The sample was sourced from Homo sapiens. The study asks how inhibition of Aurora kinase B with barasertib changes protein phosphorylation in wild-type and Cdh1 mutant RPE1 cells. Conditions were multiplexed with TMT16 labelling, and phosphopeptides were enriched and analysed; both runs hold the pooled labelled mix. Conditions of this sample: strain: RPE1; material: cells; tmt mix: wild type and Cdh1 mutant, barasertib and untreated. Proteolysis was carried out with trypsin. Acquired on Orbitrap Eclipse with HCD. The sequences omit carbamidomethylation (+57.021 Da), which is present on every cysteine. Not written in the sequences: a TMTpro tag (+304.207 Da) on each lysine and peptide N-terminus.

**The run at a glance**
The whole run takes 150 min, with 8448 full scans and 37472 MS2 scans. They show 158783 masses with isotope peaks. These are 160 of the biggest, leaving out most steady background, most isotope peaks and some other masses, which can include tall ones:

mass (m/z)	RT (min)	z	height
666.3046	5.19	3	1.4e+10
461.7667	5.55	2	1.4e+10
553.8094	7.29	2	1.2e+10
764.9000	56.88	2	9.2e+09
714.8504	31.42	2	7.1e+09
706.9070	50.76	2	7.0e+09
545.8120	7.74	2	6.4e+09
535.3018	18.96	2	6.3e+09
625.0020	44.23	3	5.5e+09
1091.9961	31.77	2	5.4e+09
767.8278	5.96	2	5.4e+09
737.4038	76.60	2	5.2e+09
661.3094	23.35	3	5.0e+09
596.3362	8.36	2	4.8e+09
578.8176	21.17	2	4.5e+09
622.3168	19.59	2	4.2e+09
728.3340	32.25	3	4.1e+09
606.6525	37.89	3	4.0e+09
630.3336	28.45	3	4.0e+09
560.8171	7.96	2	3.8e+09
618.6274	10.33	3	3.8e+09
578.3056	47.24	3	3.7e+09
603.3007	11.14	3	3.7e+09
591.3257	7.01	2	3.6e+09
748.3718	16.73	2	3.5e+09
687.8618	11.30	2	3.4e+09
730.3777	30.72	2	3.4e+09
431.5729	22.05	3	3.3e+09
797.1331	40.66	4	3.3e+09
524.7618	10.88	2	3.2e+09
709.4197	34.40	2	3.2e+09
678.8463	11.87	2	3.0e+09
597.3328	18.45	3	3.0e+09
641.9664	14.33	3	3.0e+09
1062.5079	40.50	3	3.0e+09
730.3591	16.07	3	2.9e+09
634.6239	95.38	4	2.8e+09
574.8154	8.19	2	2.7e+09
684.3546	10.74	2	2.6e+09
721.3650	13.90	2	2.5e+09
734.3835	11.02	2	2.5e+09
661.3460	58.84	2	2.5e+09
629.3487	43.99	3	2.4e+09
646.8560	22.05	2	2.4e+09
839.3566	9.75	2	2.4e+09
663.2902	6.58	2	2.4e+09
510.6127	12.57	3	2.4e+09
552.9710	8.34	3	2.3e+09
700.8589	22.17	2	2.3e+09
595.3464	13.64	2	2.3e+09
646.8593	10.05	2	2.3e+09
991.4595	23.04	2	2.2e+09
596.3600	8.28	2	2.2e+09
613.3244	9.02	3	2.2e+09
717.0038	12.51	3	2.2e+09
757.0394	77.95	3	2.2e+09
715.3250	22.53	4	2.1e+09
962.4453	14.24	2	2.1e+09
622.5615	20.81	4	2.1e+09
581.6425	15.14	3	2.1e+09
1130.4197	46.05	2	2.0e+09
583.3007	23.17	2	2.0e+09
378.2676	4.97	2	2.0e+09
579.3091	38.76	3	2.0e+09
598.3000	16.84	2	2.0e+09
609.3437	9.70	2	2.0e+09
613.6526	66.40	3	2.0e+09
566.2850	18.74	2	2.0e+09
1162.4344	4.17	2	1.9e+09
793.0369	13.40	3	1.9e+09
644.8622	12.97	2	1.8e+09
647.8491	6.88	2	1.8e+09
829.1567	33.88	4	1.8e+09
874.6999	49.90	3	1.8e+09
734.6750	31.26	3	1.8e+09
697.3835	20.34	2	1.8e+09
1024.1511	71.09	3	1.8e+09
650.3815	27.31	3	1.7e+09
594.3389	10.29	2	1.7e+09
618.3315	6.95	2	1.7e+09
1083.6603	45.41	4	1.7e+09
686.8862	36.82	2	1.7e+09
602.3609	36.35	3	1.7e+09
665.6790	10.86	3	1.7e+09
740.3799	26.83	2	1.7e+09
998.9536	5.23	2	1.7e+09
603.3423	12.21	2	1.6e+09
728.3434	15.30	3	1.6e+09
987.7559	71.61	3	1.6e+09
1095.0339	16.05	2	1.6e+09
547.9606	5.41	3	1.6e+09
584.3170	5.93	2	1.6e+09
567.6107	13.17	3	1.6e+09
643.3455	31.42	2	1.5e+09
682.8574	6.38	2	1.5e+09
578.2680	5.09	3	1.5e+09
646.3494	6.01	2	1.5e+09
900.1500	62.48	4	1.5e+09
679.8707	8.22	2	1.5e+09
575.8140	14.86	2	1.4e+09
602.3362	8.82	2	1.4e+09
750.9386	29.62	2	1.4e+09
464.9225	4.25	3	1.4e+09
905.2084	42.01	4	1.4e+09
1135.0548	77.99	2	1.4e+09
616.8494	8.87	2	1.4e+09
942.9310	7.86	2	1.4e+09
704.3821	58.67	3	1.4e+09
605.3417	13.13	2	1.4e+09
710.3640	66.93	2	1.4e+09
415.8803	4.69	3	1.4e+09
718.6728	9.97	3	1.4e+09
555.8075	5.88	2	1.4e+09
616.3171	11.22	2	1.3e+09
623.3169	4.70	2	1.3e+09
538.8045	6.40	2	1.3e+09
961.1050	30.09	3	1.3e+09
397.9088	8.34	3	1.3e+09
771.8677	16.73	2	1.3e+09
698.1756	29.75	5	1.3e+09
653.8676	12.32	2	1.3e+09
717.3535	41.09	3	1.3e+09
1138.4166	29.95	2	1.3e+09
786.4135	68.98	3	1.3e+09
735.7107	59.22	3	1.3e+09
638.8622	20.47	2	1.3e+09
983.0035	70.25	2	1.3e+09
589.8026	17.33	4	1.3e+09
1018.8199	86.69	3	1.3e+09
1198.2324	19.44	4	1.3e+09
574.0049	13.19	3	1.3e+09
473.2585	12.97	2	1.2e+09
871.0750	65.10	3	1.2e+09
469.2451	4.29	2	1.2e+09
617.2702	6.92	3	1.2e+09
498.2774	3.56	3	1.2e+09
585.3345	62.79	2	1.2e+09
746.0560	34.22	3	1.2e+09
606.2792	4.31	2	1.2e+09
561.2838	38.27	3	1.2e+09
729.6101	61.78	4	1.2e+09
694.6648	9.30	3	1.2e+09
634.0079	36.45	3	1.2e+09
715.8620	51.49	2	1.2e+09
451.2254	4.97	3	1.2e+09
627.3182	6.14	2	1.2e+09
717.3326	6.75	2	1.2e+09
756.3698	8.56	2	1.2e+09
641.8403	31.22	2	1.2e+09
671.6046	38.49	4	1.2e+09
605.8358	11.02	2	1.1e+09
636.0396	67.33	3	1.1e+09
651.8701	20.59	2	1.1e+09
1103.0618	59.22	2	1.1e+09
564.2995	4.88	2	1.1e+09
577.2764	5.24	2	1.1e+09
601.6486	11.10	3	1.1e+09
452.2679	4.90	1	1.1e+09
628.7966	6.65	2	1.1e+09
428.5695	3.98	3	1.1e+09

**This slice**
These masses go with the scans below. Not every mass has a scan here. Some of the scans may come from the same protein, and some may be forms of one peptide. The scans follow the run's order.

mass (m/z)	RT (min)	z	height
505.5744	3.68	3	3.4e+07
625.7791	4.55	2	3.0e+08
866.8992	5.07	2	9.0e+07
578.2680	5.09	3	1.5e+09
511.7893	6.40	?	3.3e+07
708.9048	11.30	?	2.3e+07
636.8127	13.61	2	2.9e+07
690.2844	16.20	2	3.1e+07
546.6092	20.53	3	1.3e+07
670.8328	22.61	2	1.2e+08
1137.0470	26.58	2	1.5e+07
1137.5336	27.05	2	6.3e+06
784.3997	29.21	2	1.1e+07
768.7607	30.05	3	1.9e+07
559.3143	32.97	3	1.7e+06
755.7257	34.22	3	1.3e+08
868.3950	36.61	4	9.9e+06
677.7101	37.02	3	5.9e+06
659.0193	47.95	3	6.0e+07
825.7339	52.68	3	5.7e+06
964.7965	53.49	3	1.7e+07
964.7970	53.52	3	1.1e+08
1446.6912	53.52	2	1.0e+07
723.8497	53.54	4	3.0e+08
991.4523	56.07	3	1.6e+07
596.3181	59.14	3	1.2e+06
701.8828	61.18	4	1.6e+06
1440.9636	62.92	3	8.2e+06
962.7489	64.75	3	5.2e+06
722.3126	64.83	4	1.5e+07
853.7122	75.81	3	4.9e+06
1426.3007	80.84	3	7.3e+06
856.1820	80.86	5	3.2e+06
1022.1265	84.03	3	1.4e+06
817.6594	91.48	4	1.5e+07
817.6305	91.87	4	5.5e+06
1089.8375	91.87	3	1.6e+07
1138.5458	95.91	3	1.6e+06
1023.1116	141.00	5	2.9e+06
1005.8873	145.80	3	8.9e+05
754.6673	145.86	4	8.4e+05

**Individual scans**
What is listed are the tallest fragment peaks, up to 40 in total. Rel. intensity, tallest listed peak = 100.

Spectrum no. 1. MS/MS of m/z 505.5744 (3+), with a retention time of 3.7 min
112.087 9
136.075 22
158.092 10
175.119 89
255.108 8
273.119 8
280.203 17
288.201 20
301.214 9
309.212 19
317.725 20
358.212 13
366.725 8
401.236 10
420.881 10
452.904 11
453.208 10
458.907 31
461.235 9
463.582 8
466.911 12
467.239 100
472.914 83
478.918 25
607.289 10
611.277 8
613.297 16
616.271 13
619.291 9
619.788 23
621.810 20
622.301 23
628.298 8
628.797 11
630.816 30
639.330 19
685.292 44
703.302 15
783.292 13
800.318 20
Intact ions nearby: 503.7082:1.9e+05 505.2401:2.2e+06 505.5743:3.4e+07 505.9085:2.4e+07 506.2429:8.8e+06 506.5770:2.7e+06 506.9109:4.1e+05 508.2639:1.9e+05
Rank 1: RRDS(ph)YYDR
P(correct): 0.99
Peak labels: {"112.087": "R-NH3 immonium", "136.075": "Y immonium", "158.092": "y1-NH3", "175.119": "y1", "273.119": "y2-NH3", "309.212": "b2++", "358.212": "b3-NH3++", "366.725": "b3++", "401.236": "b4-H3PO4++", "453.208": "y3", "472.914": "p-H3PO4+++", "616.271": "y4", "621.810": "b7-H3PO4++", "685.292": "y5-H3PO4", "800.318": "y6-H3PO4"}

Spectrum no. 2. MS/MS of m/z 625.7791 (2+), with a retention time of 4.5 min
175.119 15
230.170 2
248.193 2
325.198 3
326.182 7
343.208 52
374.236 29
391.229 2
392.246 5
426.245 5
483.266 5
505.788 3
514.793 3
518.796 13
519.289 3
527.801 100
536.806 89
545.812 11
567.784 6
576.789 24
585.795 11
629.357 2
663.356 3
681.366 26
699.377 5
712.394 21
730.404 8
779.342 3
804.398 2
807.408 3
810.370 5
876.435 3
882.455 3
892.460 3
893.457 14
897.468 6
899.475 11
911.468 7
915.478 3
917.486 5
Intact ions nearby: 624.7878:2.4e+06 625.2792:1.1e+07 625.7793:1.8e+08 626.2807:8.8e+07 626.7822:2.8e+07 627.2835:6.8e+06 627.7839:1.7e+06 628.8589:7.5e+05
Rank 1: S(ph)PTGT(ph)PAR
P(correct): 0.98
Peak labels: {"175.119": "y1", "325.198": "y3-H2O", "326.182": "y3-NH3", "343.208": "y3", "426.245": "y4-H3PO4", "483.266": "y5-H3PO4", "576.789": "p-H3PO4++", "629.357": "b4-H3PO4", "681.366": "y7-H3PO4", "779.342": "y7", "810.370": "b5-H3PO4"}

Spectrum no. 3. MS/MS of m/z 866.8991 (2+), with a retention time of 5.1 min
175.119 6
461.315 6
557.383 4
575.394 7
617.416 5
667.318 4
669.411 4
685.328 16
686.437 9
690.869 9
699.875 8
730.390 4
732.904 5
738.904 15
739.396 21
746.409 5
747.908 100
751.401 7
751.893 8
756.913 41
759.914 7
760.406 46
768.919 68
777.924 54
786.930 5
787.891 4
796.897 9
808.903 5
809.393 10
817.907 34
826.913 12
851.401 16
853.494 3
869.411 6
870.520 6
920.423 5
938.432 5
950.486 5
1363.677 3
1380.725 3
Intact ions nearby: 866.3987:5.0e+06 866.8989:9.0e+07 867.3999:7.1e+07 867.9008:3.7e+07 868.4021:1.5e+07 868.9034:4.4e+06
Rank 1: RRS(ph)PS(ph)PYYSR
P(correct): 0.95
Peak labels: {"175.119": "y1", "461.315": "b1", "617.416": "b2", "667.318": "y5-H2O", "685.328": "y5", "686.437": "b3-H3PO4", "817.907": "p-H3PO4++", "851.401": "y7-H3PO4", "950.486": "b5-H3PO4"}

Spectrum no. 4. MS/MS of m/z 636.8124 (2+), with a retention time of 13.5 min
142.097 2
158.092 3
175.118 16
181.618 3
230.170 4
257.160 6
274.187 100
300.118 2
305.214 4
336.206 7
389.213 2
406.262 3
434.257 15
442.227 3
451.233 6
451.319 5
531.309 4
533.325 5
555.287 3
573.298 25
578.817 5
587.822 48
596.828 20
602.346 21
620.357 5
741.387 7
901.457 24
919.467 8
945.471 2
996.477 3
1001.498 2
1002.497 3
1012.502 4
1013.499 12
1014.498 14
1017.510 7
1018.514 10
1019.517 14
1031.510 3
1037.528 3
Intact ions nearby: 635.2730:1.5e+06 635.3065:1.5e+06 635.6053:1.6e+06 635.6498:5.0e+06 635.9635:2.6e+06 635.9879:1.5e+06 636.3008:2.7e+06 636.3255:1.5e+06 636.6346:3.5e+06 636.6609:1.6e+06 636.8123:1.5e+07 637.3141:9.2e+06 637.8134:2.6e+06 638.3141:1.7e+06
Rank 1: EVS(ph)PSDVR
P(correct): 0.90
Other contenders: EVSPS(ph)DVR, probability 0.10
The site of the modification is ambiguous.
Peak labels for the first candidate: {"158.092": "y1-NH3", "175.118": "y1", "257.160": "y2-NH3", "274.187": "y2", "300.118": "int PSD", "305.214": "intact tag", "389.213": "y3", "406.262": "a1", "434.257": "b1", "533.325": "b2", "555.287": "y5-H2O", "573.298": "y5", "587.822": "p-H3PO4++", "602.346": "b3-H3PO4", "741.387": "y7-H3PO4", "901.457": "b6-H3PO4"}

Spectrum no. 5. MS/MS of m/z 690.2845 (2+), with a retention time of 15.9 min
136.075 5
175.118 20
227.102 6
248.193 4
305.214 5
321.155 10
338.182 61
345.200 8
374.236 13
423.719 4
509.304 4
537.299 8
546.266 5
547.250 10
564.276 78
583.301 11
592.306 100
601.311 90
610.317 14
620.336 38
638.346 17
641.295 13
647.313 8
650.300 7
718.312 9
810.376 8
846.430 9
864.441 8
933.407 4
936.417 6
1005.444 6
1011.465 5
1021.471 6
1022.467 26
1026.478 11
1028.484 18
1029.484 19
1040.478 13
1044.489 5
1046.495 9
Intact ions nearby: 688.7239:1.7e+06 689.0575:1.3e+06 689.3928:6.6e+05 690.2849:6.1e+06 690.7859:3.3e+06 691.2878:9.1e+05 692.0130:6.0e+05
Rank 1: S(ph)YT(ph)PEYR
P(correct): 0.99
Peak labels: {"136.075": "Y immonium", "175.118": "y1", "305.214": "intact tag", "321.155": "y2-NH3", "338.182": "y2", "537.299": "b2-H3PO4", "546.266": "y4-H2O", "547.250": "y4-NH3", "564.276": "y4", "641.295": "p-H3PO4++", "647.313": "y5-H3PO4", "718.312": "b3-H3PO4", "810.376": "y6-H3PO4"}

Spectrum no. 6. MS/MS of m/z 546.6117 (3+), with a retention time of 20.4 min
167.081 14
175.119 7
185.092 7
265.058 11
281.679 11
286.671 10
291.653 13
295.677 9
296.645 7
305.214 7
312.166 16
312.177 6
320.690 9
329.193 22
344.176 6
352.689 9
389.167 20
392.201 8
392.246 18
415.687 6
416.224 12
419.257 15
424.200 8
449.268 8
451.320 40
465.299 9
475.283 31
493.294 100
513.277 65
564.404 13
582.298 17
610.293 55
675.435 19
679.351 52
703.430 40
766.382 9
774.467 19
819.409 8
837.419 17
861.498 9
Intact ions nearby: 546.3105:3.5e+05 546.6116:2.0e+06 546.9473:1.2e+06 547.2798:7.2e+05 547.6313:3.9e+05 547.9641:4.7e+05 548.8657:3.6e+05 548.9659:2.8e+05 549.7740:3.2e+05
Rank 1: STPLASPS(ph)PSPGR
P(correct): 0.99
Peak labels: {"167.081": "int SP-H2O", "175.119": "y1", "185.092": "int SP", "265.058": "int PS(ph)", "291.653": "y6-H3PO4++", "305.214": "intact tag", "312.166": "y3-NH3", "329.193": "y3", "389.167": "y7++", "392.246": "b1", "416.224": "y4", "465.299": "a2", "475.283": "b2-H2O", "493.294": "b2", "513.277": "y5", "582.298": "y6-H3PO4", "675.435": "a4", "679.351": "y7-H3PO4", "703.430": "b4", "766.382": "y8-H3PO4", "774.467": "b5", "819.409": "p++", "837.419": "y9-H3PO4", "861.498": "b6"}

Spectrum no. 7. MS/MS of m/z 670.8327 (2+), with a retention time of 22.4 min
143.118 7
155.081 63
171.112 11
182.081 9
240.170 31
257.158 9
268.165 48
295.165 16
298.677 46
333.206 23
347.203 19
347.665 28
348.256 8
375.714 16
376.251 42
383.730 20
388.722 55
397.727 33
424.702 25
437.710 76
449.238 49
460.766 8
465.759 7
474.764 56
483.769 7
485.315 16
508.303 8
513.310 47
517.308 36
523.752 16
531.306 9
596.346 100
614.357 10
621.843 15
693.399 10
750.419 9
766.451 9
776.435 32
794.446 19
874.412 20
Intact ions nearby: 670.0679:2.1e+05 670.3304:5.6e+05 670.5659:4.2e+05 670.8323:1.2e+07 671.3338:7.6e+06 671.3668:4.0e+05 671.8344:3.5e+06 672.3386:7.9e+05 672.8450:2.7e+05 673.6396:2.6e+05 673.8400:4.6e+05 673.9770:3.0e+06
Rank 1: AHT(ph)PTPGIY
P(correct): 0.99
Peak labels: {"143.118": "int GI-CO", "155.081": "int PG", "171.112": "int GI", "182.081": "y1", "268.165": "int PGI", "295.165": "y2", "347.203": "b4-H3PO4++", "348.256": "a1", "376.251": "b1", "397.727": "b5-H3PO4++", "437.710": "b5-H2O++", "449.238": "y4", "474.764": "b7-H3PO4++", "485.315": "a2", "513.310": "b2", "523.752": "b7++", "531.306": "b8-H3PO4++", "596.346": "b3-H3PO4", "621.843": "p-H3PO4++", "693.399": "b4-H3PO4", "794.446": "b5-H3PO4", "874.412": "b5-H2O"}

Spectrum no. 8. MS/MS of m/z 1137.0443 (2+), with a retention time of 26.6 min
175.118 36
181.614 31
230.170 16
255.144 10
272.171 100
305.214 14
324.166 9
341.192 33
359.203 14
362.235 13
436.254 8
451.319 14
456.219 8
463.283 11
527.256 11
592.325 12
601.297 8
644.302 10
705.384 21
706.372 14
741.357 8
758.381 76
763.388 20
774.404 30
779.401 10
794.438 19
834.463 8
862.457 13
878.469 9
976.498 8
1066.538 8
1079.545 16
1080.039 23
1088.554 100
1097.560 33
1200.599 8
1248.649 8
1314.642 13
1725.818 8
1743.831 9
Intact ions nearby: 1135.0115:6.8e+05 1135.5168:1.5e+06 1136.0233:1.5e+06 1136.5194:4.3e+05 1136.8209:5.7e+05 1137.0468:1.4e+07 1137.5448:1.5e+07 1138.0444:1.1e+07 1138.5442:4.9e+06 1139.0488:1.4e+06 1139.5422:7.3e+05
Rank 1: GTENGVNGTLTSNVADS(ph)PR
P(correct): 0.90
Peak labels: {"175.118": "y1", "255.144": "y2-NH3", "272.171": "y2", "305.214": "intact tag", "341.192": "y3-H3PO4", "362.235": "b1", "456.219": "y4-H3PO4", "463.283": "b2", "527.256": "y5-H3PO4", "592.325": "b3", "706.372": "b4", "763.388": "b5", "834.463": "a6", "862.457": "b6", "976.498": "b7"}

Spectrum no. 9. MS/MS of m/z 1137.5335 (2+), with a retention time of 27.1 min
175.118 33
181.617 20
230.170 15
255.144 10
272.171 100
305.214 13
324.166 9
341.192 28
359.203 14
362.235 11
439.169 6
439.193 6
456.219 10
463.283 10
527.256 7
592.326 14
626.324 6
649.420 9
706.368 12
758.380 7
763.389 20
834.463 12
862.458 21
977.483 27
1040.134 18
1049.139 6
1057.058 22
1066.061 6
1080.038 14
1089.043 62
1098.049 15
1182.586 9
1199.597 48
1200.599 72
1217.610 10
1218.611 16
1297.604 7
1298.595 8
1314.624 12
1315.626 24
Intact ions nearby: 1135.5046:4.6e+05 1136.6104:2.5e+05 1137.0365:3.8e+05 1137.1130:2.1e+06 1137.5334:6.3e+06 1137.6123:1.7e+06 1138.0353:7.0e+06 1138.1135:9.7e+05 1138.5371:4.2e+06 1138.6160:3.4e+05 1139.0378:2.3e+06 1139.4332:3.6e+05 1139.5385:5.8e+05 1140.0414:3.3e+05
Against scan 8, the neutral mass is about 0.98 Da heavier. Recurring here: scan 8's b1, b2, b3, b4, b5, b6, y1 and y2. Shifted by that mass: that scan's b7 to 977.483.
Rank 1: GTENGVN(deam)GT(ph)LTSNVADSPR
P(correct): 0.90
Peak labels: {"175.118": "y1", "255.144": "y2-NH3", "272.171": "y2", "305.214": "intact tag", "341.192": "y3-H2O", "359.203": "y3", "362.235": "b1", "456.219": "y4-H2O", "463.283": "b2", "527.256": "y5-H2O", "592.326": "b3", "626.324": "y6-H2O", "706.368": "b4", "758.380": "y7", "763.389": "b5", "834.463": "a6", "862.458": "b6", "977.483": "b7", "1199.597": "y12-H3PO4", "1314.624": "y13-H3PO4"}

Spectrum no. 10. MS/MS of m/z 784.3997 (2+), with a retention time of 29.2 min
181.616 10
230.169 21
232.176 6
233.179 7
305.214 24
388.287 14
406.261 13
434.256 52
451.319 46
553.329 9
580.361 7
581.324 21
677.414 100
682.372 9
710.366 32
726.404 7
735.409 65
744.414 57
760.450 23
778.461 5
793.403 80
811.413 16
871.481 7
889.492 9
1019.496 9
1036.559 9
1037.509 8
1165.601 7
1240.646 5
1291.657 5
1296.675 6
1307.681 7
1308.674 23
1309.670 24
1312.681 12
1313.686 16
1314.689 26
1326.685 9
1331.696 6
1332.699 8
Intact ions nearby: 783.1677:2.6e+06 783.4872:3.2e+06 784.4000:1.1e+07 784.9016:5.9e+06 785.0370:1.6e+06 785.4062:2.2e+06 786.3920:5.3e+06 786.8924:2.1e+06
Rank 1: EFET(ph)PEK
P(correct): 0.99
Peak labels: {"305.214": "intact tag", "406.261": "a1", "434.256": "b1", "451.319": "y1", "553.329": "a2", "580.361": "y2", "581.324": "b2", "677.414": "y3", "682.372": "a3", "710.366": "b3", "735.409": "p-H3PO4++", "760.450": "y4-H3PO4", "793.403": "b4-H3PO4", "889.492": "y5-H3PO4", "1019.496": "b6-H3PO4", "1036.559": "y6-H3PO4"}

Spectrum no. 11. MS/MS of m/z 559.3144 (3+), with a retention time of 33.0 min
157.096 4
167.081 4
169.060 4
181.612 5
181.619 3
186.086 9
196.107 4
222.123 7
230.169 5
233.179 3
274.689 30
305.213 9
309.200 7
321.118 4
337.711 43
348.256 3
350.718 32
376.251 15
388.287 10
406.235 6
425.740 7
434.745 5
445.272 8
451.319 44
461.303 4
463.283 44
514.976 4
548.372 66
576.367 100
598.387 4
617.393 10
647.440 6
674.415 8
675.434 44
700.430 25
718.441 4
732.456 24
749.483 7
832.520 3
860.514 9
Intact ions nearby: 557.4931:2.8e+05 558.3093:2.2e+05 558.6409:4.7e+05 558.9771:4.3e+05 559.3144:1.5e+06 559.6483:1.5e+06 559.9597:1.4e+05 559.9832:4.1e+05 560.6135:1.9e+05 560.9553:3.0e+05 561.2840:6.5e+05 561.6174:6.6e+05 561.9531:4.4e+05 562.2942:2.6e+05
Rank 1: ASLVGQTS(ph)PK
P(correct): 0.98
Peak labels: {"157.096": "int VG", "186.086": "int GQ", "274.689": "y2++", "305.213": "intact tag", "309.200": "y3-H3PO4++", "348.256": "a1", "376.251": "b1", "445.272": "b2-H2O", "451.319": "y1", "463.283": "b2", "548.372": "y2", "576.367": "b3", "617.393": "y3-H3PO4", "647.440": "a4", "675.434": "b4", "718.441": "y4-H3PO4", "732.456": "b5", "832.520": "a6", "860.514": "b6"}

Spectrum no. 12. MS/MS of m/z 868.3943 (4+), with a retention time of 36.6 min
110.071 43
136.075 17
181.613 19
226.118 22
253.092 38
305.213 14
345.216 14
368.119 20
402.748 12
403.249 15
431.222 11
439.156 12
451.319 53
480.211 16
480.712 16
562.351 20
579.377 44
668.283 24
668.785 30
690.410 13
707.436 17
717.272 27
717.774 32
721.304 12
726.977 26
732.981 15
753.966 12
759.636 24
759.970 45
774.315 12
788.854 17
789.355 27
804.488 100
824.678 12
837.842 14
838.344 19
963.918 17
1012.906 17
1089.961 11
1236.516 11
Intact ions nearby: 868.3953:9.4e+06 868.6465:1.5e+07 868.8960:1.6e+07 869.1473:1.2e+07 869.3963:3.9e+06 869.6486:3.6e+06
Rank 1: SRS(ph)EDEDDDLQYADHDYEVPQQK
P(correct): 0.60
Other contenders: S(ph)RSEDEDDDLQYADHDYEVPQQK, probability 0.30
The site of the modification is ambiguous.
Peak labels for the first candidate: {"110.071": "H immonium", "136.075": "Y immonium", "226.118": "int PQ", "253.092": "int DH", "305.213": "intact tag", "368.119": "int DHD", "402.748": "y4++", "431.222": "b5-H3PO4++", "439.156": "int ADHD", "451.319": "y1", "480.211": "b5++", "480.712": "b5++ iso1", "562.351": "y2-NH3", "579.377": "y2", "668.283": "b9-H3PO4++", "668.785": "b9-H3PO4++ iso1", "690.410": "y3-NH3", "707.436": "y3", "717.272": "b9++", "717.774": "b9++ iso1", "788.854": "b11-H3PO4++", "789.355": "b11-H3PO4++ iso1", "804.488": "y4", "837.842": "b11++", "838.344": "b11++ iso1"}

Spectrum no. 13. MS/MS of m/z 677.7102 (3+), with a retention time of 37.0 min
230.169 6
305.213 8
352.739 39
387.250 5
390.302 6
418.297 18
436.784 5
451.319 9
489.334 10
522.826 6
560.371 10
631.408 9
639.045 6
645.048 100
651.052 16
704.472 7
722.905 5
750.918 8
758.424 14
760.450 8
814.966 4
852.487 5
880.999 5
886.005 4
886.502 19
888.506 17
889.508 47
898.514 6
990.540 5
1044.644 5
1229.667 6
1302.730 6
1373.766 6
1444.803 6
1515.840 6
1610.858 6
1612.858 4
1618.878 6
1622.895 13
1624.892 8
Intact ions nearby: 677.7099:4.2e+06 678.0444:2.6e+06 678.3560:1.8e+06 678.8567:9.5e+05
Rank 1: LAAAEETAVS(ph)PRK
P(correct): 0.99
Peak labels: {"305.213": "intact tag", "352.739": "y3++", "387.250": "y4-H3PO4++", "390.302": "a1", "418.297": "b1", "436.784": "y5-H3PO4++", "451.319": "y1", "489.334": "b2", "522.826": "y7-H3PO4++", "560.371": "b3", "631.408": "b4", "645.048": "p-H3PO4+++", "704.472": "y3", "722.905": "y11-H3PO4++", "758.424": "y12-H3PO4++", "760.450": "b5", "990.540": "b7", "1044.644": "y7-H3PO4", "1229.667": "b10-H3PO4", "1302.730": "y9-H3PO4", "1373.766": "y10-H3PO4", "1444.803": "y11-H3PO4", "1515.840": "y12-H3PO4"}

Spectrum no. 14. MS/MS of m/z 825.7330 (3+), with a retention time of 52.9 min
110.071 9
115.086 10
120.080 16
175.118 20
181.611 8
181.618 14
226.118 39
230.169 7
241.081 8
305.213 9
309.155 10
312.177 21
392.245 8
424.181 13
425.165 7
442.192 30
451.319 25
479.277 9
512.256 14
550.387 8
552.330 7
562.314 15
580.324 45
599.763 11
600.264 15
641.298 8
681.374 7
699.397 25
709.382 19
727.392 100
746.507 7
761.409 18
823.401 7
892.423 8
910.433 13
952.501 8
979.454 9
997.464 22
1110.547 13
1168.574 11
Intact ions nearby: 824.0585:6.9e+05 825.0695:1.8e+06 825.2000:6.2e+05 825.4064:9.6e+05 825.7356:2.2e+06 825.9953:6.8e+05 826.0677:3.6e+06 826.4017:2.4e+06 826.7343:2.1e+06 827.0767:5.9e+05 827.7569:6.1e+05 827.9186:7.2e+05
Rank 1: SSTFPQTDVLSSS(ph)LEAEHR
P(correct): 0.85
Other contenders: SSTFPQTDVLSS(ph)SLEAEHR, probability 0.10
The site of the modification is ambiguous.
Peak labels for the first candidate: {"110.071": "H immonium", "120.080": "F immonium", "175.118": "y1", "226.118": "int PQ", "305.213": "intact tag", "312.177": "y2", "392.245": "b1", "442.192": "int PQTD", "479.277": "b2", "512.256": "y4", "552.330": "a3", "562.314": "b3-H2O", "580.324": "b3", "641.298": "y5", "699.397": "a4", "709.382": "b4-H2O", "727.392": "b4", "823.401": "y7-H3PO4", "910.433": "y8-H3PO4", "952.501": "b6", "997.464": "y9-H3PO4", "1110.547": "y10-H3PO4", "1168.574": "b8"}

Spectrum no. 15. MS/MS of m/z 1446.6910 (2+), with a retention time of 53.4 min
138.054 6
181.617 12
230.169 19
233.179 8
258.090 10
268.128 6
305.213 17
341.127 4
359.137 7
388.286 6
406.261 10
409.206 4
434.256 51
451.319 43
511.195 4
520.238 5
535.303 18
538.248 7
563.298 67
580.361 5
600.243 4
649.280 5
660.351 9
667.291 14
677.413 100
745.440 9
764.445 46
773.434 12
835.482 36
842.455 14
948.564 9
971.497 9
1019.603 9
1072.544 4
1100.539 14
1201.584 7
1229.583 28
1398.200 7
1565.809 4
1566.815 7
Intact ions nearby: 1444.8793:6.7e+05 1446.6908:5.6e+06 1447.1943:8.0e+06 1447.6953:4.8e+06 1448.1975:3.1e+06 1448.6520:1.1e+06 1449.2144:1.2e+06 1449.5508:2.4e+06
Rank 1: EEPLS(ph)EEEPCTSTAIASPEK
P(correct): 0.98
Peak labels: {"258.090": "int PC", "305.213": "intact tag", "341.127": "int PCT-H2O", "359.137": "int PCT", "406.261": "a1", "434.256": "b1", "451.319": "y1", "535.303": "a2", "563.298": "b2", "580.361": "y2", "660.351": "b3", "677.413": "y3", "745.440": "a4", "764.445": "y4", "773.434": "b4", "835.482": "y5", "842.455": "b5-H3PO4", "948.564": "y6", "971.497": "b6-H3PO4", "1019.603": "y7", "1100.539": "b7-H3PO4", "1229.583": "b8-H3PO4", "1565.809": "y12", "1566.815": "y12 iso1"}

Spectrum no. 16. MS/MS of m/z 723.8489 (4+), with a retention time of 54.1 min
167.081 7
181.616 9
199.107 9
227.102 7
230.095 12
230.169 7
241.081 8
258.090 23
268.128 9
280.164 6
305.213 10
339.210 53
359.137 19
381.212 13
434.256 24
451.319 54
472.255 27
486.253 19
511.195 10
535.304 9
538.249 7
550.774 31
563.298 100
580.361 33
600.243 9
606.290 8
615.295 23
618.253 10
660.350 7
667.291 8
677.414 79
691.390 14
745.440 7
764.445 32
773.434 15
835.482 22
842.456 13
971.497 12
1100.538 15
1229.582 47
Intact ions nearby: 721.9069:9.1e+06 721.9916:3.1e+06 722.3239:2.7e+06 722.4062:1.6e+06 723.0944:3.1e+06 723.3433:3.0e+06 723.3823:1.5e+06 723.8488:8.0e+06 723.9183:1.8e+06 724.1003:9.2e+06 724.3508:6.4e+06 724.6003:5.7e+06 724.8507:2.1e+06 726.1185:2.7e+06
The same neutral mass as scan 15, at another charge. Recurring here: scan 15's b2, b3, b4, y1, y2, y3, y4 and y5.
Rank 1: EEPLS(ph)EEEPCTSTAIASPEK
P(correct): 0.99
Peak labels: {"199.107": "int EP-CO", "227.102": "int EP", "230.095": "int PC-CO", "258.090": "int PC", "305.213": "intact tag", "339.210": "y3++", "359.137": "int PCT", "434.256": "b1", "451.319": "y1", "535.304": "a2", "563.298": "b2", "580.361": "y2", "618.253": "int PCTSTA", "660.350": "b3", "677.414": "y3", "745.440": "a4", "764.445": "y4", "773.434": "b4", "835.482": "y5", "842.456": "b5-H3PO4", "971.497": "b6-H3PO4", "1100.538": "b7-H3PO4", "1229.582": "b8-H3PO4"}

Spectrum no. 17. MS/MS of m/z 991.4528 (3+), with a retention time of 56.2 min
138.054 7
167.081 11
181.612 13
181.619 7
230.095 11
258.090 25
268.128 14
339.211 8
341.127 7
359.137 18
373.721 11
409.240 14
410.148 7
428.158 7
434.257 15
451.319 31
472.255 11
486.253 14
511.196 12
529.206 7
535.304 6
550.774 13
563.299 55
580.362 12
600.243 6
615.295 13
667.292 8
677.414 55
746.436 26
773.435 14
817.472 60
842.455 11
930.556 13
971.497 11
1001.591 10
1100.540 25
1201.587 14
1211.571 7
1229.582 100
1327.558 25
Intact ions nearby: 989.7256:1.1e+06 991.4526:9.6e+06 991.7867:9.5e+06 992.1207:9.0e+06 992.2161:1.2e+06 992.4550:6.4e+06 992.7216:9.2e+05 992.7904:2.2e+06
Relative to scan 15, this peptide measures about 79.97 Da heavier. The peaks in common include that scan's b1, b2, b4, y1, y2 and y3.
Rank 1: EEPLS(ph)EEEPCTSTAIAS(ph)PEK
P(correct): 0.99
Peak labels: {"230.095": "int PC-CO", "258.090": "int PC", "339.211": "y3++", "341.127": "int PCT-H2O", "359.137": "int PCT", "373.721": "y4-H3PO4++", "409.240": "y5-H3PO4++", "434.257": "b1", "451.319": "y1", "535.304": "a2", "563.299": "b2", "580.362": "y2", "677.414": "y3", "746.436": "y4-H3PO4", "773.435": "b4", "817.472": "y5-H3PO4", "842.455": "b5-H3PO4", "930.556": "y6-H3PO4", "971.497": "b6-H3PO4", "1001.591": "y7-H3PO4", "1100.540": "b7-H3PO4", "1229.582": "b8-H3PO4", "1327.558": "b8"}

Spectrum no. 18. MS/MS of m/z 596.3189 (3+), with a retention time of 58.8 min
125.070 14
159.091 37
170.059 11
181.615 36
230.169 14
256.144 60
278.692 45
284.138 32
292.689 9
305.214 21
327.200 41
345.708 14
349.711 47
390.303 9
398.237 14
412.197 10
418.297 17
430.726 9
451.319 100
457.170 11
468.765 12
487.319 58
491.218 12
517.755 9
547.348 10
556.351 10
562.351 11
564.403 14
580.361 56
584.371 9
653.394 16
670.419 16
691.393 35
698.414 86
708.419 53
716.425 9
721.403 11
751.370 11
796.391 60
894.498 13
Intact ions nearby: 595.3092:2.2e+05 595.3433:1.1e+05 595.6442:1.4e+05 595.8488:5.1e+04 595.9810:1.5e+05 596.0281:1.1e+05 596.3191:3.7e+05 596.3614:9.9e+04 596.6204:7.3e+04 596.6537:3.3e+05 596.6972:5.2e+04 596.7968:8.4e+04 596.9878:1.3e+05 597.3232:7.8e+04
Rank 1: LS(ph)PNPWQEK
P(correct): 0.99
Peak labels: {"159.091": "W immonium", "256.144": "int PW-CO", "284.138": "int PW", "305.214": "intact tag", "345.708": "y3-H2O++", "390.303": "a1", "412.197": "int PWQ", "418.297": "b1", "451.319": "y1", "487.319": "b2-H3PO4", "562.351": "y2-H2O", "580.361": "y2", "584.371": "b3-H3PO4", "691.393": "y3-NH3", "698.414": "b4-H3PO4", "708.419": "y3", "796.391": "b4", "894.498": "y4"}

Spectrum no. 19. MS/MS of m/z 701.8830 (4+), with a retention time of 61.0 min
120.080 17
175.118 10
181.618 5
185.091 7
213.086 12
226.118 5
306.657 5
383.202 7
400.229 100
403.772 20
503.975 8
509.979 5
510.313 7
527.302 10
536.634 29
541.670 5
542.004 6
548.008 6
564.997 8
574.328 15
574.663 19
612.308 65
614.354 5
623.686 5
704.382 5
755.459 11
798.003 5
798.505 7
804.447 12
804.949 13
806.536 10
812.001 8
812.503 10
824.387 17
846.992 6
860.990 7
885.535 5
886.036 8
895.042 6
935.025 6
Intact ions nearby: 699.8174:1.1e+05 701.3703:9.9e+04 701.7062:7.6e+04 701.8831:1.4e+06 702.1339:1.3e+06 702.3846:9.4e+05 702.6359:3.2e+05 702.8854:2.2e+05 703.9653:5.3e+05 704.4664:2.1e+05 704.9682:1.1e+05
Rank 1: KS(ph)PRPAGPQLFLPDPDPQR
P(correct): 0.90
Peak labels: {"120.080": "F immonium", "175.118": "y1", "185.091": "int PD-CO", "213.086": "int PD", "226.118": "int PQ", "306.657": "y5++", "383.202": "y3-NH3", "400.229": "y3", "403.772": "b2-H3PO4++", "536.634": "b9+++", "574.328": "b10+++", "574.663": "b10+++ iso1", "612.308": "y5", "755.459": "b9-H3PO4++", "804.447": "b9++", "804.949": "b9++ iso1", "806.536": "b2-H3PO4", "812.001": "b10-H3PO4++", "812.503": "b10-H3PO4++ iso1", "824.387": "y7", "860.990": "b10++", "885.535": "b11-H3PO4++", "886.036": "b11-H3PO4++ iso1"}

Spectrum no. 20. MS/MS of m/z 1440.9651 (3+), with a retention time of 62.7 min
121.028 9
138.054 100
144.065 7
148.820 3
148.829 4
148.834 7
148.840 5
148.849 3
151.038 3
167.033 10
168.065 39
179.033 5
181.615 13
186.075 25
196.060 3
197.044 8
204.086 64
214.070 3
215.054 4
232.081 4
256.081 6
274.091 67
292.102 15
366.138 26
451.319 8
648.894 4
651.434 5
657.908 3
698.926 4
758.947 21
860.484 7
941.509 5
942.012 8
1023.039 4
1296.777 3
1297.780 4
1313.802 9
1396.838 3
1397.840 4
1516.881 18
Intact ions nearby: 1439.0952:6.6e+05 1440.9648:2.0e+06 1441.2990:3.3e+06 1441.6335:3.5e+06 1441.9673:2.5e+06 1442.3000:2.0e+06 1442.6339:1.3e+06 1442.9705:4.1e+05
Rank 1: unknown

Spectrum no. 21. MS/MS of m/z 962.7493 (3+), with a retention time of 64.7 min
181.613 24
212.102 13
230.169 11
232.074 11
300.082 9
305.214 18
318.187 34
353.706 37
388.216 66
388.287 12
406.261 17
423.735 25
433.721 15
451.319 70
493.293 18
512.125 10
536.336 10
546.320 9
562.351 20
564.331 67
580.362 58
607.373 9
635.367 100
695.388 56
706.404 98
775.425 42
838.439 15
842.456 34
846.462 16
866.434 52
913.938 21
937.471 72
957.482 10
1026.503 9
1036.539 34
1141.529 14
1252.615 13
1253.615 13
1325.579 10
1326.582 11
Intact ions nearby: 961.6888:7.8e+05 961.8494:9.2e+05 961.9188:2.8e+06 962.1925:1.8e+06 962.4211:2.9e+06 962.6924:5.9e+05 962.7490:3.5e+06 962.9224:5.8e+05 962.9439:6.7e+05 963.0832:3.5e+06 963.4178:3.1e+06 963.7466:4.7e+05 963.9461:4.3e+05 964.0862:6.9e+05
Rank 1: TSAAACAVTDLS(ph)DDS(ph)DFDEK
P(correct): 0.95
Peak labels: {"232.074": "int AC", "305.214": "intact tag", "406.261": "b1", "451.319": "y1", "493.293": "b2", "536.336": "a3", "546.320": "b3-H2O", "562.351": "y2-H2O", "564.331": "b3", "580.362": "y2", "607.373": "a4", "635.367": "b4", "695.388": "y3", "706.404": "b5", "838.439": "a6", "842.456": "y4", "866.434": "b6", "937.471": "b7", "957.482": "y5", "1026.503": "y6-H3PO4", "1036.539": "b8", "1141.529": "y7-H3PO4", "1252.615": "b10", "1253.615": "b10 iso1"}

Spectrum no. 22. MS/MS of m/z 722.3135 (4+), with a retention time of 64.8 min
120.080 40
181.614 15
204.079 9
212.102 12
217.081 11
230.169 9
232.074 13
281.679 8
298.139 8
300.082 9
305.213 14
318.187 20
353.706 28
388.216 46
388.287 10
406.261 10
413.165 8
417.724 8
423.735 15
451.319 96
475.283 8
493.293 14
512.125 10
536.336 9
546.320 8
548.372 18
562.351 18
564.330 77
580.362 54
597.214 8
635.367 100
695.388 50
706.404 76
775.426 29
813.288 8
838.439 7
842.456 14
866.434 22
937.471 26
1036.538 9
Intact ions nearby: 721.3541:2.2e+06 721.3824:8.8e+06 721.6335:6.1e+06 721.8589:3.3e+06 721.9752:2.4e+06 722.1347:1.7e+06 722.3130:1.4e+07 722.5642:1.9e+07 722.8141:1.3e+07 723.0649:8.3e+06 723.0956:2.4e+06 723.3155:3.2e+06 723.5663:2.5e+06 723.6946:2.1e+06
Rank 1: TSAAACAVTDLS(ph)DDS(ph)DFDEK
P(correct): 0.50
Other contenders: TSAAACAVT(ph)DLS(ph)DDSDFDEK, probability 0.30; TSAAACAVT(ph)DLSDDS(ph)DFDEK, probability 0.20
The site of the modification is ambiguous.
Peak labels for the first candidate: {"120.080": "F immonium", "204.079": "int AC-CO", "217.081": "int TD", "232.074": "int AC", "281.679": "y2-H2O++", "305.213": "intact tag", "406.261": "b1", "451.319": "y1", "475.283": "b2-H2O", "493.293": "b2", "536.336": "a3", "546.320": "b3-H2O", "562.351": "y2-H2O", "564.330": "b3", "580.362": "y2", "635.367": "b4", "695.388": "y3", "706.404": "b5", "838.439": "a6", "842.456": "y4", "866.434": "b6", "937.471": "b7", "1036.538": "b8"}

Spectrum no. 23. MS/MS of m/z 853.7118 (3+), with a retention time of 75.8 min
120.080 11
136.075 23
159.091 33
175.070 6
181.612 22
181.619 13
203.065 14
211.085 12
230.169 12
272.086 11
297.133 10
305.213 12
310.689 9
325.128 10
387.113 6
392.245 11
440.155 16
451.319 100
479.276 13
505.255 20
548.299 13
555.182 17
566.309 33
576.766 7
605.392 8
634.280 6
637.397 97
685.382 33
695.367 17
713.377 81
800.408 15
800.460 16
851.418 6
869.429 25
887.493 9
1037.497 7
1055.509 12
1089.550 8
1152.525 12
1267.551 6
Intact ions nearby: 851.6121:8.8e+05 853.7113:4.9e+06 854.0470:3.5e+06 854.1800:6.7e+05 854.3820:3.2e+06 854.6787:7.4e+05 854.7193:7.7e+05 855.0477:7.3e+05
Rank 1: SSSFSS(ph)WDDSSDSYWK
P(correct): 0.80
Other contenders: SSSFSSWDDS(ph)SDSYWK, probability 0.15
The site of the modification is ambiguous.
Peak labels for the first candidate: {"120.080": "F immonium", "136.075": "Y immonium", "159.091": "W immonium", "175.070": "int SS", "203.065": "int DS", "305.213": "intact tag", "310.689": "y2-NH3++", "392.245": "b1", "451.319": "y1", "479.276": "b2", "548.299": "b3-H2O", "566.309": "b3", "637.397": "y2", "685.382": "a4", "695.367": "b4-H2O", "713.377": "b4", "800.408": "b5", "800.460": "y3", "869.429": "b6-H3PO4", "887.493": "y4", "1055.509": "b7-H3PO4", "1089.550": "y6"}

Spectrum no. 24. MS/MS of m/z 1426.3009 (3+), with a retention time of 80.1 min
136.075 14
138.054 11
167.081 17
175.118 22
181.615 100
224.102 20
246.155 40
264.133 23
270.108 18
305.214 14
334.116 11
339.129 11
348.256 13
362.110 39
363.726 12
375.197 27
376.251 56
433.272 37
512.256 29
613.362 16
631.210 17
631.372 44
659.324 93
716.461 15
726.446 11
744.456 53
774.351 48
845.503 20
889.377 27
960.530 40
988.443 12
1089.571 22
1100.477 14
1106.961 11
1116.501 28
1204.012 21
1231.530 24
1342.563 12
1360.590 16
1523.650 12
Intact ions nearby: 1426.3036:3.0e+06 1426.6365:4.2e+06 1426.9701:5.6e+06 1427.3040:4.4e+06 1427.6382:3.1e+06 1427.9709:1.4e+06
Rank 1: AGPTLTDENGDDLGLPPS(ph)PGDTSYYQDQVDDFHEAR
P(correct): 0.55
Other contenders: AGPTLTDENGDDLGLPPSPGDTS(ph)YYQDQVDDFHEAR, probability 0.20; AGPTLTDENGDDLGLPPSPGDT(ph)SYYQDQVDDFHEAR, probability 0.10
The site of the modification is ambiguous.
Peak labels for the first candidate: {"136.075": "Y immonium", "175.118": "y1", "246.155": "y2", "270.108": "int PGD", "305.214": "intact tag", "348.256": "a1", "362.110": "int PPS(ph)", "375.197": "y3", "376.251": "b1", "433.272": "b2", "512.256": "y4", "613.362": "b4-H2O", "631.210": "int PPS(ph)PGD", "631.372": "b4", "659.324": "y5", "716.461": "a5", "726.446": "b5-H2O", "744.456": "b5", "774.351": "y6", "845.503": "b6", "889.377": "y7", "960.530": "b7", "988.443": "y8", "1089.571": "b8", "1116.501": "y9", "1231.530": "y10", "1342.563": "y11-NH3"}

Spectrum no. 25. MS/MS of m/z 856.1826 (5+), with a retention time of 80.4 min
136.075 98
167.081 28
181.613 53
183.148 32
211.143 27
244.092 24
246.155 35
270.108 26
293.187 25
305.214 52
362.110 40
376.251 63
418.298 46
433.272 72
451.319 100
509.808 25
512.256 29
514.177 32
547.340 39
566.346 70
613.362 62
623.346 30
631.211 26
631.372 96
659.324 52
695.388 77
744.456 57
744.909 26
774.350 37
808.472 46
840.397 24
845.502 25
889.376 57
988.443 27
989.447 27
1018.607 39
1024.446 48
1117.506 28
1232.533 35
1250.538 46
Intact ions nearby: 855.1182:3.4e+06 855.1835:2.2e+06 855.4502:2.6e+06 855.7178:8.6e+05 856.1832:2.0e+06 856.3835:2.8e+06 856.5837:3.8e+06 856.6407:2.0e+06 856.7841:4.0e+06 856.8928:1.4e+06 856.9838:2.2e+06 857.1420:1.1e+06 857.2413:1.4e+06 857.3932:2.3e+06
Rank 1: AGPTLTDENGDDLGLPPS(ph)PGDTSYYQDQVDDFHEAR
P(correct): 0.40
Other contenders: AGPTLTDENGDDLGLPPSPGDTSYY(ph)QDQVDDFHEAR, probability 0.15; AGPTLTDENGDDLGLPPSPGDTSY(ph)YQDQVDDFHEAR, probability 0.15; AGPTLTDENGDDLGLPPSPGDTS(ph)YYQDQVDDFHEAR, probability 0.10
The site of the modification is ambiguous.
Peak labels for the first candidate: {"136.075": "Y immonium", "246.155": "y2", "270.108": "int PGD", "305.214": "intact tag", "362.110": "int PPS(ph)", "376.251": "b1", "433.272": "b2", "512.256": "y4", "613.362": "b4-H2O", "631.211": "int PPS(ph)PGD", "631.372": "b4", "659.324": "y5", "744.456": "b5", "774.350": "y6", "845.502": "b6", "889.376": "y7", "988.443": "y8", "989.447": "y8 iso1"}

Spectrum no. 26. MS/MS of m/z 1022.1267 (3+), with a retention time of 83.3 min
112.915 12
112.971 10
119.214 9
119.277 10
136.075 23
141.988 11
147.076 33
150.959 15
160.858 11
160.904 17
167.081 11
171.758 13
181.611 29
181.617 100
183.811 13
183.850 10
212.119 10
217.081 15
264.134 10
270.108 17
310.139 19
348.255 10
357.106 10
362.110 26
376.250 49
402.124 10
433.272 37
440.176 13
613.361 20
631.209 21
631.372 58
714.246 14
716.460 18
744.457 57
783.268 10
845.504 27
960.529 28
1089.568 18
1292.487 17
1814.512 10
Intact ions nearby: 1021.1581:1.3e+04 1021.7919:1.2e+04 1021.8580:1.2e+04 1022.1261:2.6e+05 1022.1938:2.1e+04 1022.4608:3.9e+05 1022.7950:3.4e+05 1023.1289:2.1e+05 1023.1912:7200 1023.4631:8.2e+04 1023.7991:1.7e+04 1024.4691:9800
Rank 1: AGPTLTDENGDDLGLPPS(ph)PGDTSYYQ
P(correct): 0.70
Other contenders: AGPTLTDENGDDLGLPPSPGDTS(ph)YYQ, probability 0.10; AGPTLTDENGDDLGLPPSPGDT(ph)SYYQ, probability 0.05
The site of the modification is ambiguous.
Peak labels for the first candidate: {"136.075": "Y immonium", "147.076": "y1", "217.081": "int TD", "270.108": "int PGD", "310.139": "y2", "348.255": "a1", "362.110": "int PPS(ph)", "376.250": "b1", "402.124": "int NGDD", "433.272": "b2", "613.361": "b4-H2O", "631.209": "int PPS(ph)PGD", "631.372": "b4", "716.460": "a5", "744.457": "b5", "845.504": "b6", "960.529": "b7", "1089.568": "b8"}

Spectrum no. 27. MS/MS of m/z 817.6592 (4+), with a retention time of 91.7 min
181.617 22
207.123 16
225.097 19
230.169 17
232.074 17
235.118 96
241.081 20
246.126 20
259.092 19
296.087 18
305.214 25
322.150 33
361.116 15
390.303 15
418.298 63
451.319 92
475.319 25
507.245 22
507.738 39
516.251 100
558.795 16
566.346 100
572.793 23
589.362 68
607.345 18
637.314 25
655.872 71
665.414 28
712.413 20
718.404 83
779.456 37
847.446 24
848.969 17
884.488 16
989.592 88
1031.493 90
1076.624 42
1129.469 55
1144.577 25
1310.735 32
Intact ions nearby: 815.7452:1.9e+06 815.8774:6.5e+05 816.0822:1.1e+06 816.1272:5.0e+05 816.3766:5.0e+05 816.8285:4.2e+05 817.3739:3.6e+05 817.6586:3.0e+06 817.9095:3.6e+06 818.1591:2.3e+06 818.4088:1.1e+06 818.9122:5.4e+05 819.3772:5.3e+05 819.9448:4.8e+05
Rank 1: IGNEES(ph)DLEEACILPHSPINVDK
P(correct): 0.99
Peak labels: {"207.123": "int PH-CO", "225.097": "int HS", "232.074": "int AC", "235.118": "int PH", "241.081": "int EE-H2O", "259.092": "int EE", "305.214": "intact tag", "322.150": "int PHS", "361.116": "int EAC", "390.303": "a1", "418.298": "b1", "451.319": "y1", "475.319": "b2", "566.346": "y2", "589.362": "b3", "607.345": "y8++", "655.872": "y9++", "665.414": "y3", "712.413": "y10++", "718.404": "b4", "779.456": "y4", "847.446": "b5", "848.969": "y12++", "884.488": "y13++", "989.592": "y6", "1031.493": "b7-H3PO4", "1076.624": "y7", "1129.469": "b7", "1144.577": "b8-H3PO4", "1310.735": "y9"}

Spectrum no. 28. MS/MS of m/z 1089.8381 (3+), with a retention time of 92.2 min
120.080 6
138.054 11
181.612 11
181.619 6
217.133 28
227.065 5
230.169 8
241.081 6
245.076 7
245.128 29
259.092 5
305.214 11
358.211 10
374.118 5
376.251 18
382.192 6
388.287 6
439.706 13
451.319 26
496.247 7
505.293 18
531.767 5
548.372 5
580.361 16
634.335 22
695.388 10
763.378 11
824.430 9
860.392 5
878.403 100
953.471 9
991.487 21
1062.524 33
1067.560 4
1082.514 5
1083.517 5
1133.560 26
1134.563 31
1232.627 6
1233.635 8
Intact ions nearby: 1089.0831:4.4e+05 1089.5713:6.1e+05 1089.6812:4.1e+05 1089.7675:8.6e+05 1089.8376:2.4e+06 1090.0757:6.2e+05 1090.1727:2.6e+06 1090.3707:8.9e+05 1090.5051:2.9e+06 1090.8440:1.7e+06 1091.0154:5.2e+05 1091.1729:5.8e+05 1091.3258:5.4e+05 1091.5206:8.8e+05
Rank 1: AEEEDLAAVPFLAS(ph)DNEEEEDEK
P(correct): 0.99
Peak labels: {"120.080": "F immonium", "217.133": "int PF-CO", "227.065": "int ED-H2O", "241.081": "int EE-H2O", "245.076": "int ED", "245.128": "int PF", "259.092": "int EE", "305.214": "intact tag", "358.211": "int PFL", "374.118": "int EED", "376.251": "b1", "451.319": "y1", "505.293": "b2", "580.361": "y2", "634.335": "b3", "695.388": "y3", "763.378": "b4", "824.430": "y4", "860.392": "b5-H2O", "878.403": "b5", "953.471": "y5", "991.487": "b6", "1062.524": "b7", "1082.514": "y6", "1083.517": "y6 iso1", "1133.560": "b8", "1134.563": "b8 iso1", "1232.627": "b9", "1233.635": "b9 iso1"}

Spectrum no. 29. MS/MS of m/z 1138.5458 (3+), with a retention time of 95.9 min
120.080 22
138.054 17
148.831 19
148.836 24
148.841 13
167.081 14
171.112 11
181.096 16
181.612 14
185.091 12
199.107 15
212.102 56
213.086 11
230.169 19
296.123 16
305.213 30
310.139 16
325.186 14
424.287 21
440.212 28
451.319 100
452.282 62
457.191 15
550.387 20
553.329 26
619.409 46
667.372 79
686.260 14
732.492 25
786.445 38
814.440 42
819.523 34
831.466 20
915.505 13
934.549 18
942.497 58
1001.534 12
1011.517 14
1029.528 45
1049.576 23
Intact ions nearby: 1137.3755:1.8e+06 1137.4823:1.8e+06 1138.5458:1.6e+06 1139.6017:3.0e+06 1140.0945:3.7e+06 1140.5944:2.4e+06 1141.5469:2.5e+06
Rank 1: FTNFQSPNIDPTEENDLDDSLS(ph)VK
P(correct): 0.99
Peak labels: {"120.080": "F immonium", "167.081": "int SP-H2O", "171.112": "int PT-CO", "181.096": "int PT-H2O", "185.091": "int SP", "199.107": "int PT", "212.102": "int PN", "213.086": "int DP", "305.213": "intact tag", "325.186": "int PNI", "424.287": "a1", "440.212": "int PNID", "451.319": "y1", "452.282": "b1", "457.191": "int PTEE", "550.387": "y2", "553.329": "b2", "619.409": "y3-H3PO4", "667.372": "b3", "686.260": "int PTEEND", "732.492": "y4-H3PO4", "786.445": "a4", "814.440": "b4", "819.523": "y5-H3PO4", "934.549": "y6-H3PO4", "942.497": "b5", "1001.534": "a6", "1011.517": "b6-H2O", "1029.528": "b6", "1049.576": "y7-H3PO4"}

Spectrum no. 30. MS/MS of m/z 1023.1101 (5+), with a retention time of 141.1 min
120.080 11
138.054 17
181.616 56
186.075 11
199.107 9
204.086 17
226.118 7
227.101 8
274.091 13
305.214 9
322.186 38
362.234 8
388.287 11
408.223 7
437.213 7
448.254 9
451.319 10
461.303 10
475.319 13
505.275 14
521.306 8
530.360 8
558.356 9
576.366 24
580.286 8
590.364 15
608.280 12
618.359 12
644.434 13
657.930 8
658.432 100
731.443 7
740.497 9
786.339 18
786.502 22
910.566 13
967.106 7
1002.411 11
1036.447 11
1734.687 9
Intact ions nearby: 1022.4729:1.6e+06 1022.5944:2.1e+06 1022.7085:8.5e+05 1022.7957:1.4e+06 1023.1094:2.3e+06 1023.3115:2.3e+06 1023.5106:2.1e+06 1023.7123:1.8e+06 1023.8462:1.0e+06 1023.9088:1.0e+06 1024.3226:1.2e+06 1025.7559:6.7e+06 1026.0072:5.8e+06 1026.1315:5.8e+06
Rank 1: GITPLPKPPPGVGLLPT(ph)PPEHFPFSDPEDDFQTDFSDDFR selected as M+1
P(correct): 0.50
Other contenders: GITPLPKPPPGVGLLPTPPEHFPFS(ph)DPEDDFQTDFSDDFR selected as M+1, probability 0.35
The site of the modification is ambiguous.
Peak labels for the first candidate: {"120.080": "F immonium", "199.107": "int TP", "227.101": "int PE", "305.214": "intact tag", "322.186": "y2", "362.234": "b1", "408.223": "int PPGVG", "437.213": "y3", "448.254": "int PPPGV", "475.319": "b2", "505.275": "int PPPGVG", "521.306": "int PPGVGL", "530.360": "int PK", "558.356": "b3-H2O", "576.366": "b3", "608.280": "int PPEHF", "658.432": "b7++", "740.497": "int PLPK", "786.339": "y6", "786.502": "b5", "910.566": "b13++", "967.106": "b14++", "1002.411": "y8"}

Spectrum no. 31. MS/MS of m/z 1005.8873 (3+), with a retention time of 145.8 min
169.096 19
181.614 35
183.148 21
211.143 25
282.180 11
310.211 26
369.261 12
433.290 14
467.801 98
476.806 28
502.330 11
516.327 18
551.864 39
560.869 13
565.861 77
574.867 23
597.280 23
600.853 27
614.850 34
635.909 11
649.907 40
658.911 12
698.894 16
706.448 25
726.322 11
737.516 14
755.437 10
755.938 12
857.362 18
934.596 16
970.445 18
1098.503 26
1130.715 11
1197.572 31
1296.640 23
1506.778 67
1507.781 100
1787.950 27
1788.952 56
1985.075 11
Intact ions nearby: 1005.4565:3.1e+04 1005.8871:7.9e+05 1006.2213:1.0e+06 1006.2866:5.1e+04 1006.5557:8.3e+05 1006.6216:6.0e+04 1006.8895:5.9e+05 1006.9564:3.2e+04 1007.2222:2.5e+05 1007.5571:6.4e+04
Rank 1: KQS(ph)PVPALPIVVQLMEMGFSR
P(correct): 0.99
Peak labels: {"169.096": "int PA", "183.148": "int LP-CO", "211.143": "int LP", "282.180": "int PAL", "310.211": "int PIV", "369.261": "b1++", "433.290": "b2++", "467.801": "b3-H3PO4++", "516.327": "b4-H3PO4++", "565.861": "b5-H3PO4++", "597.280": "y5", "614.850": "b5++", "649.907": "b7-H3PO4++", "698.894": "b7++", "706.448": "b8-H3PO4++", "726.322": "y6", "737.516": "b1", "755.437": "b8++", "755.938": "b8++ iso1", "857.362": "y7", "934.596": "b3-H3PO4", "970.445": "y8", "1098.503": "y9", "1130.715": "b5-H3PO4", "1197.572": "y10", "1296.640": "y11", "1506.778": "y13", "1507.781": "y13 iso1", "1787.950": "y16", "1788.952": "y16 iso1"}

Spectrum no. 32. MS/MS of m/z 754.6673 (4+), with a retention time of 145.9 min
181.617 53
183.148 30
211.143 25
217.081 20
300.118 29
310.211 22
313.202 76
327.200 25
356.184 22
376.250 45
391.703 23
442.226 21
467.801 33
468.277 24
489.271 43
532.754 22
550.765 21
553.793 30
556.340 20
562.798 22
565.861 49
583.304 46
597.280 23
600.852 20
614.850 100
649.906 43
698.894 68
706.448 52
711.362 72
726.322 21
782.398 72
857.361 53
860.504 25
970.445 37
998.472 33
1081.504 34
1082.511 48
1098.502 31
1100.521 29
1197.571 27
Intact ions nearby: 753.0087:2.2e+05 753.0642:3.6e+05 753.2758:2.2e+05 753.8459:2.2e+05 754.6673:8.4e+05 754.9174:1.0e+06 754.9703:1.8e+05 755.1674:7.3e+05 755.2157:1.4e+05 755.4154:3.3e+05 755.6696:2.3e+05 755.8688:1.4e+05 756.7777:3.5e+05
Same neutral mass as scan 31, at another charge and at about the same time. Recurring here: that scan's b5++, b7++, y5, y6, y7, y8, y9 and y10.
Rank 1: KQS(ph)PVPALPIVVQLMEMGFSR
P(correct): 0.99
Peak labels: {"310.211": "int PIV", "327.200": "int VVQ", "467.801": "b3-H3PO4++", "565.861": "b5-H3PO4++", "597.280": "y5", "614.850": "b5++", "649.906": "b7-H3PO4++", "698.894": "b7++", "706.448": "b8-H3PO4++", "726.322": "y6", "857.361": "y7", "860.504": "b10++", "970.445": "y8", "1098.502": "y9", "1197.571": "y10"}

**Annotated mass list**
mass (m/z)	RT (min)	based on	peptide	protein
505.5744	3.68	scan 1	RRDS(ph)YYDR	TRA2A
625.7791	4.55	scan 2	S(ph)PTGT(ph)PAR	TRA2A
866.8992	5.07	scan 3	RRS(ph)PS(ph)PYYSR	TRA2A (or a close relative)
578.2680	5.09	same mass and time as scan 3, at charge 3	RRS(ph)PS(ph)PYYSR	TRA2A (or a close relative)
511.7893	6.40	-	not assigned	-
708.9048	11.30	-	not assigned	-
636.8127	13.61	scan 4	EVS(ph)PSDVR (site uncertain)	AHCTF1
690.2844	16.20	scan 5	S(ph)YT(ph)PEYR	TRA2A
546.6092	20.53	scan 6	STPLASPS(ph)PSPGR	AHCTF1
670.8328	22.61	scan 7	AHT(ph)PTPGIY	TRA2A
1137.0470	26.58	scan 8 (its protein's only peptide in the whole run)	GTENGVNGTLTSNVADS(ph)PR	TRAM1 (rests on one peptide)
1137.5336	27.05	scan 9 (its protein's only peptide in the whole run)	GTENGVN(deam)GT(ph)LTSNVADSPR	TRAM1 (rests on one peptide)
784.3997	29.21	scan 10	EFET(ph)PEK	NOP58
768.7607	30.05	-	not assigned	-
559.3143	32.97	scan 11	ASLVGQTS(ph)PK	NOP58
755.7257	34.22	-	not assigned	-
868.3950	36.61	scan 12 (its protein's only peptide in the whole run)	SRS(ph)EDEDDDLQYADHDYEVPQQK (site uncertain)	MYBL1 (rests on one peptide)
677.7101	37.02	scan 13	LAAAEETAVS(ph)PRK	PAXX
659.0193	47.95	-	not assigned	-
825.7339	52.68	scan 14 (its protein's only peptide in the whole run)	SSTFPQTDVLSSS(ph)LEAEHR (site uncertain)	GPBP1 (rests on one peptide)
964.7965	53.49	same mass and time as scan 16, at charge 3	EEPLS(ph)EEEPCTSTAIASPEK	NOP58
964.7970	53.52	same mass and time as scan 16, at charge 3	EEPLS(ph)EEEPCTSTAIASPEK	NOP58
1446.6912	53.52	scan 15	EEPLS(ph)EEEPCTSTAIASPEK	NOP58
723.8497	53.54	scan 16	EEPLS(ph)EEEPCTSTAIASPEK	NOP58
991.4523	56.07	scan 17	EEPLS(ph)EEEPCTSTAIAS(ph)PEK	NOP58
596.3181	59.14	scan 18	LS(ph)PNPWQEK	HERC2
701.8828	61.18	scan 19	KS(ph)PRPAGPQLFLPDPDPQR	PAXX
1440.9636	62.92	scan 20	not assigned	-
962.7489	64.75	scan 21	TSAAACAVTDLS(ph)DDS(ph)DFDEK	UTP3
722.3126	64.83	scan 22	TSAAACAVTDLS(ph)DDS(ph)DFDEK (site uncertain)	UTP3
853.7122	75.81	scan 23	SSSFSS(ph)WDDSSDSYWK (site uncertain)	ARFGAP3
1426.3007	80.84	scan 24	AGPTLTDENGDDLGLPPS(ph)PGDTSYYQDQVDDFHEAR (site uncertain)	UTP3
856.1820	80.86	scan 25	AGPTLTDENGDDLGLPPS(ph)PGDTSYYQDQVDDFHEAR (only a guess)	UTP3, if the peptide is right
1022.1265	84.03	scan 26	AGPTLTDENGDDLGLPPS(ph)PGDTSYYQ (site uncertain)	UTP3
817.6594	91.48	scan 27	IGNEES(ph)DLEEACILPHSPINVDK	HERC2 (or a close relative)
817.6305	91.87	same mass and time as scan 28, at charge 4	AEEEDLAAVPFLAS(ph)DNEEEEDEK	HERC2
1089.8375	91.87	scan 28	AEEEDLAAVPFLAS(ph)DNEEEEDEK	HERC2
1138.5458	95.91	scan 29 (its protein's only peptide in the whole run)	FTNFQSPNIDPTEENDLDDSLS(ph)VK	AFTPH (rests on one peptide)
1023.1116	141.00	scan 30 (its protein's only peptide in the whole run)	GITPLPKPPPGVGLLPT(ph)PPEHFPFSDPEDDFQTDFSDDFR selected as M+1 (site uncertain)	ZC3H6 (rests on one peptide)
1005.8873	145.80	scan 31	KQS(ph)PVPALPIVVQLMEMGFSR	HERC2
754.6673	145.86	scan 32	KQS(ph)PVPALPIVVQLMEMGFSR	HERC2

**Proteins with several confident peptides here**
- Scans 1, 2, 3, 5 and 7: 5 peptides of Transformer-2 protein homolog alpha (TRA2A, Q13595). These scans cover residues 20-27, 86-92, 200-208, 233-240 and 258-267 of its 282 residues. 1 of the peptides could also come from a close relative.
- Scans 4 and 6: 2 peptides of Protein ELYS (AHCTF1, Q8WYP5). These scans cover residues 1209-1221 and 1942-1949 of its 2266 residues.
- Scans 10, 11, 15, 16 and 17: 3 peptides of Nucleolar protein 58 (NOP58, Q9Y2X3). These scans cover residues 31-37, 344-353 and 498-517 of its 529 residues.
- Scans 13 and 19: 2 peptides of Protein PAXX (PAXX, Q9BUH6). These scans cover residues 139-169 of its 204 residues.
- Scans 18, 27, 28, 31 and 32: 4 peptides of E3 ubiquitin-protein ligase HERC2 (HERC2, O95714). These scans cover residues 1572-1594, 2452-2472, 2915-2937 and 3461-3469 of its 4834 residues. 1 of the peptides could also come from a close relative.
- Scans 21, 22, 24 and 26: 3 peptides of Something about silencing protein 10 (UTP3, Q9NQZ2). These scans cover residues 20-55 and 354-373 of its 479 residues. Scan 25 may belong here too.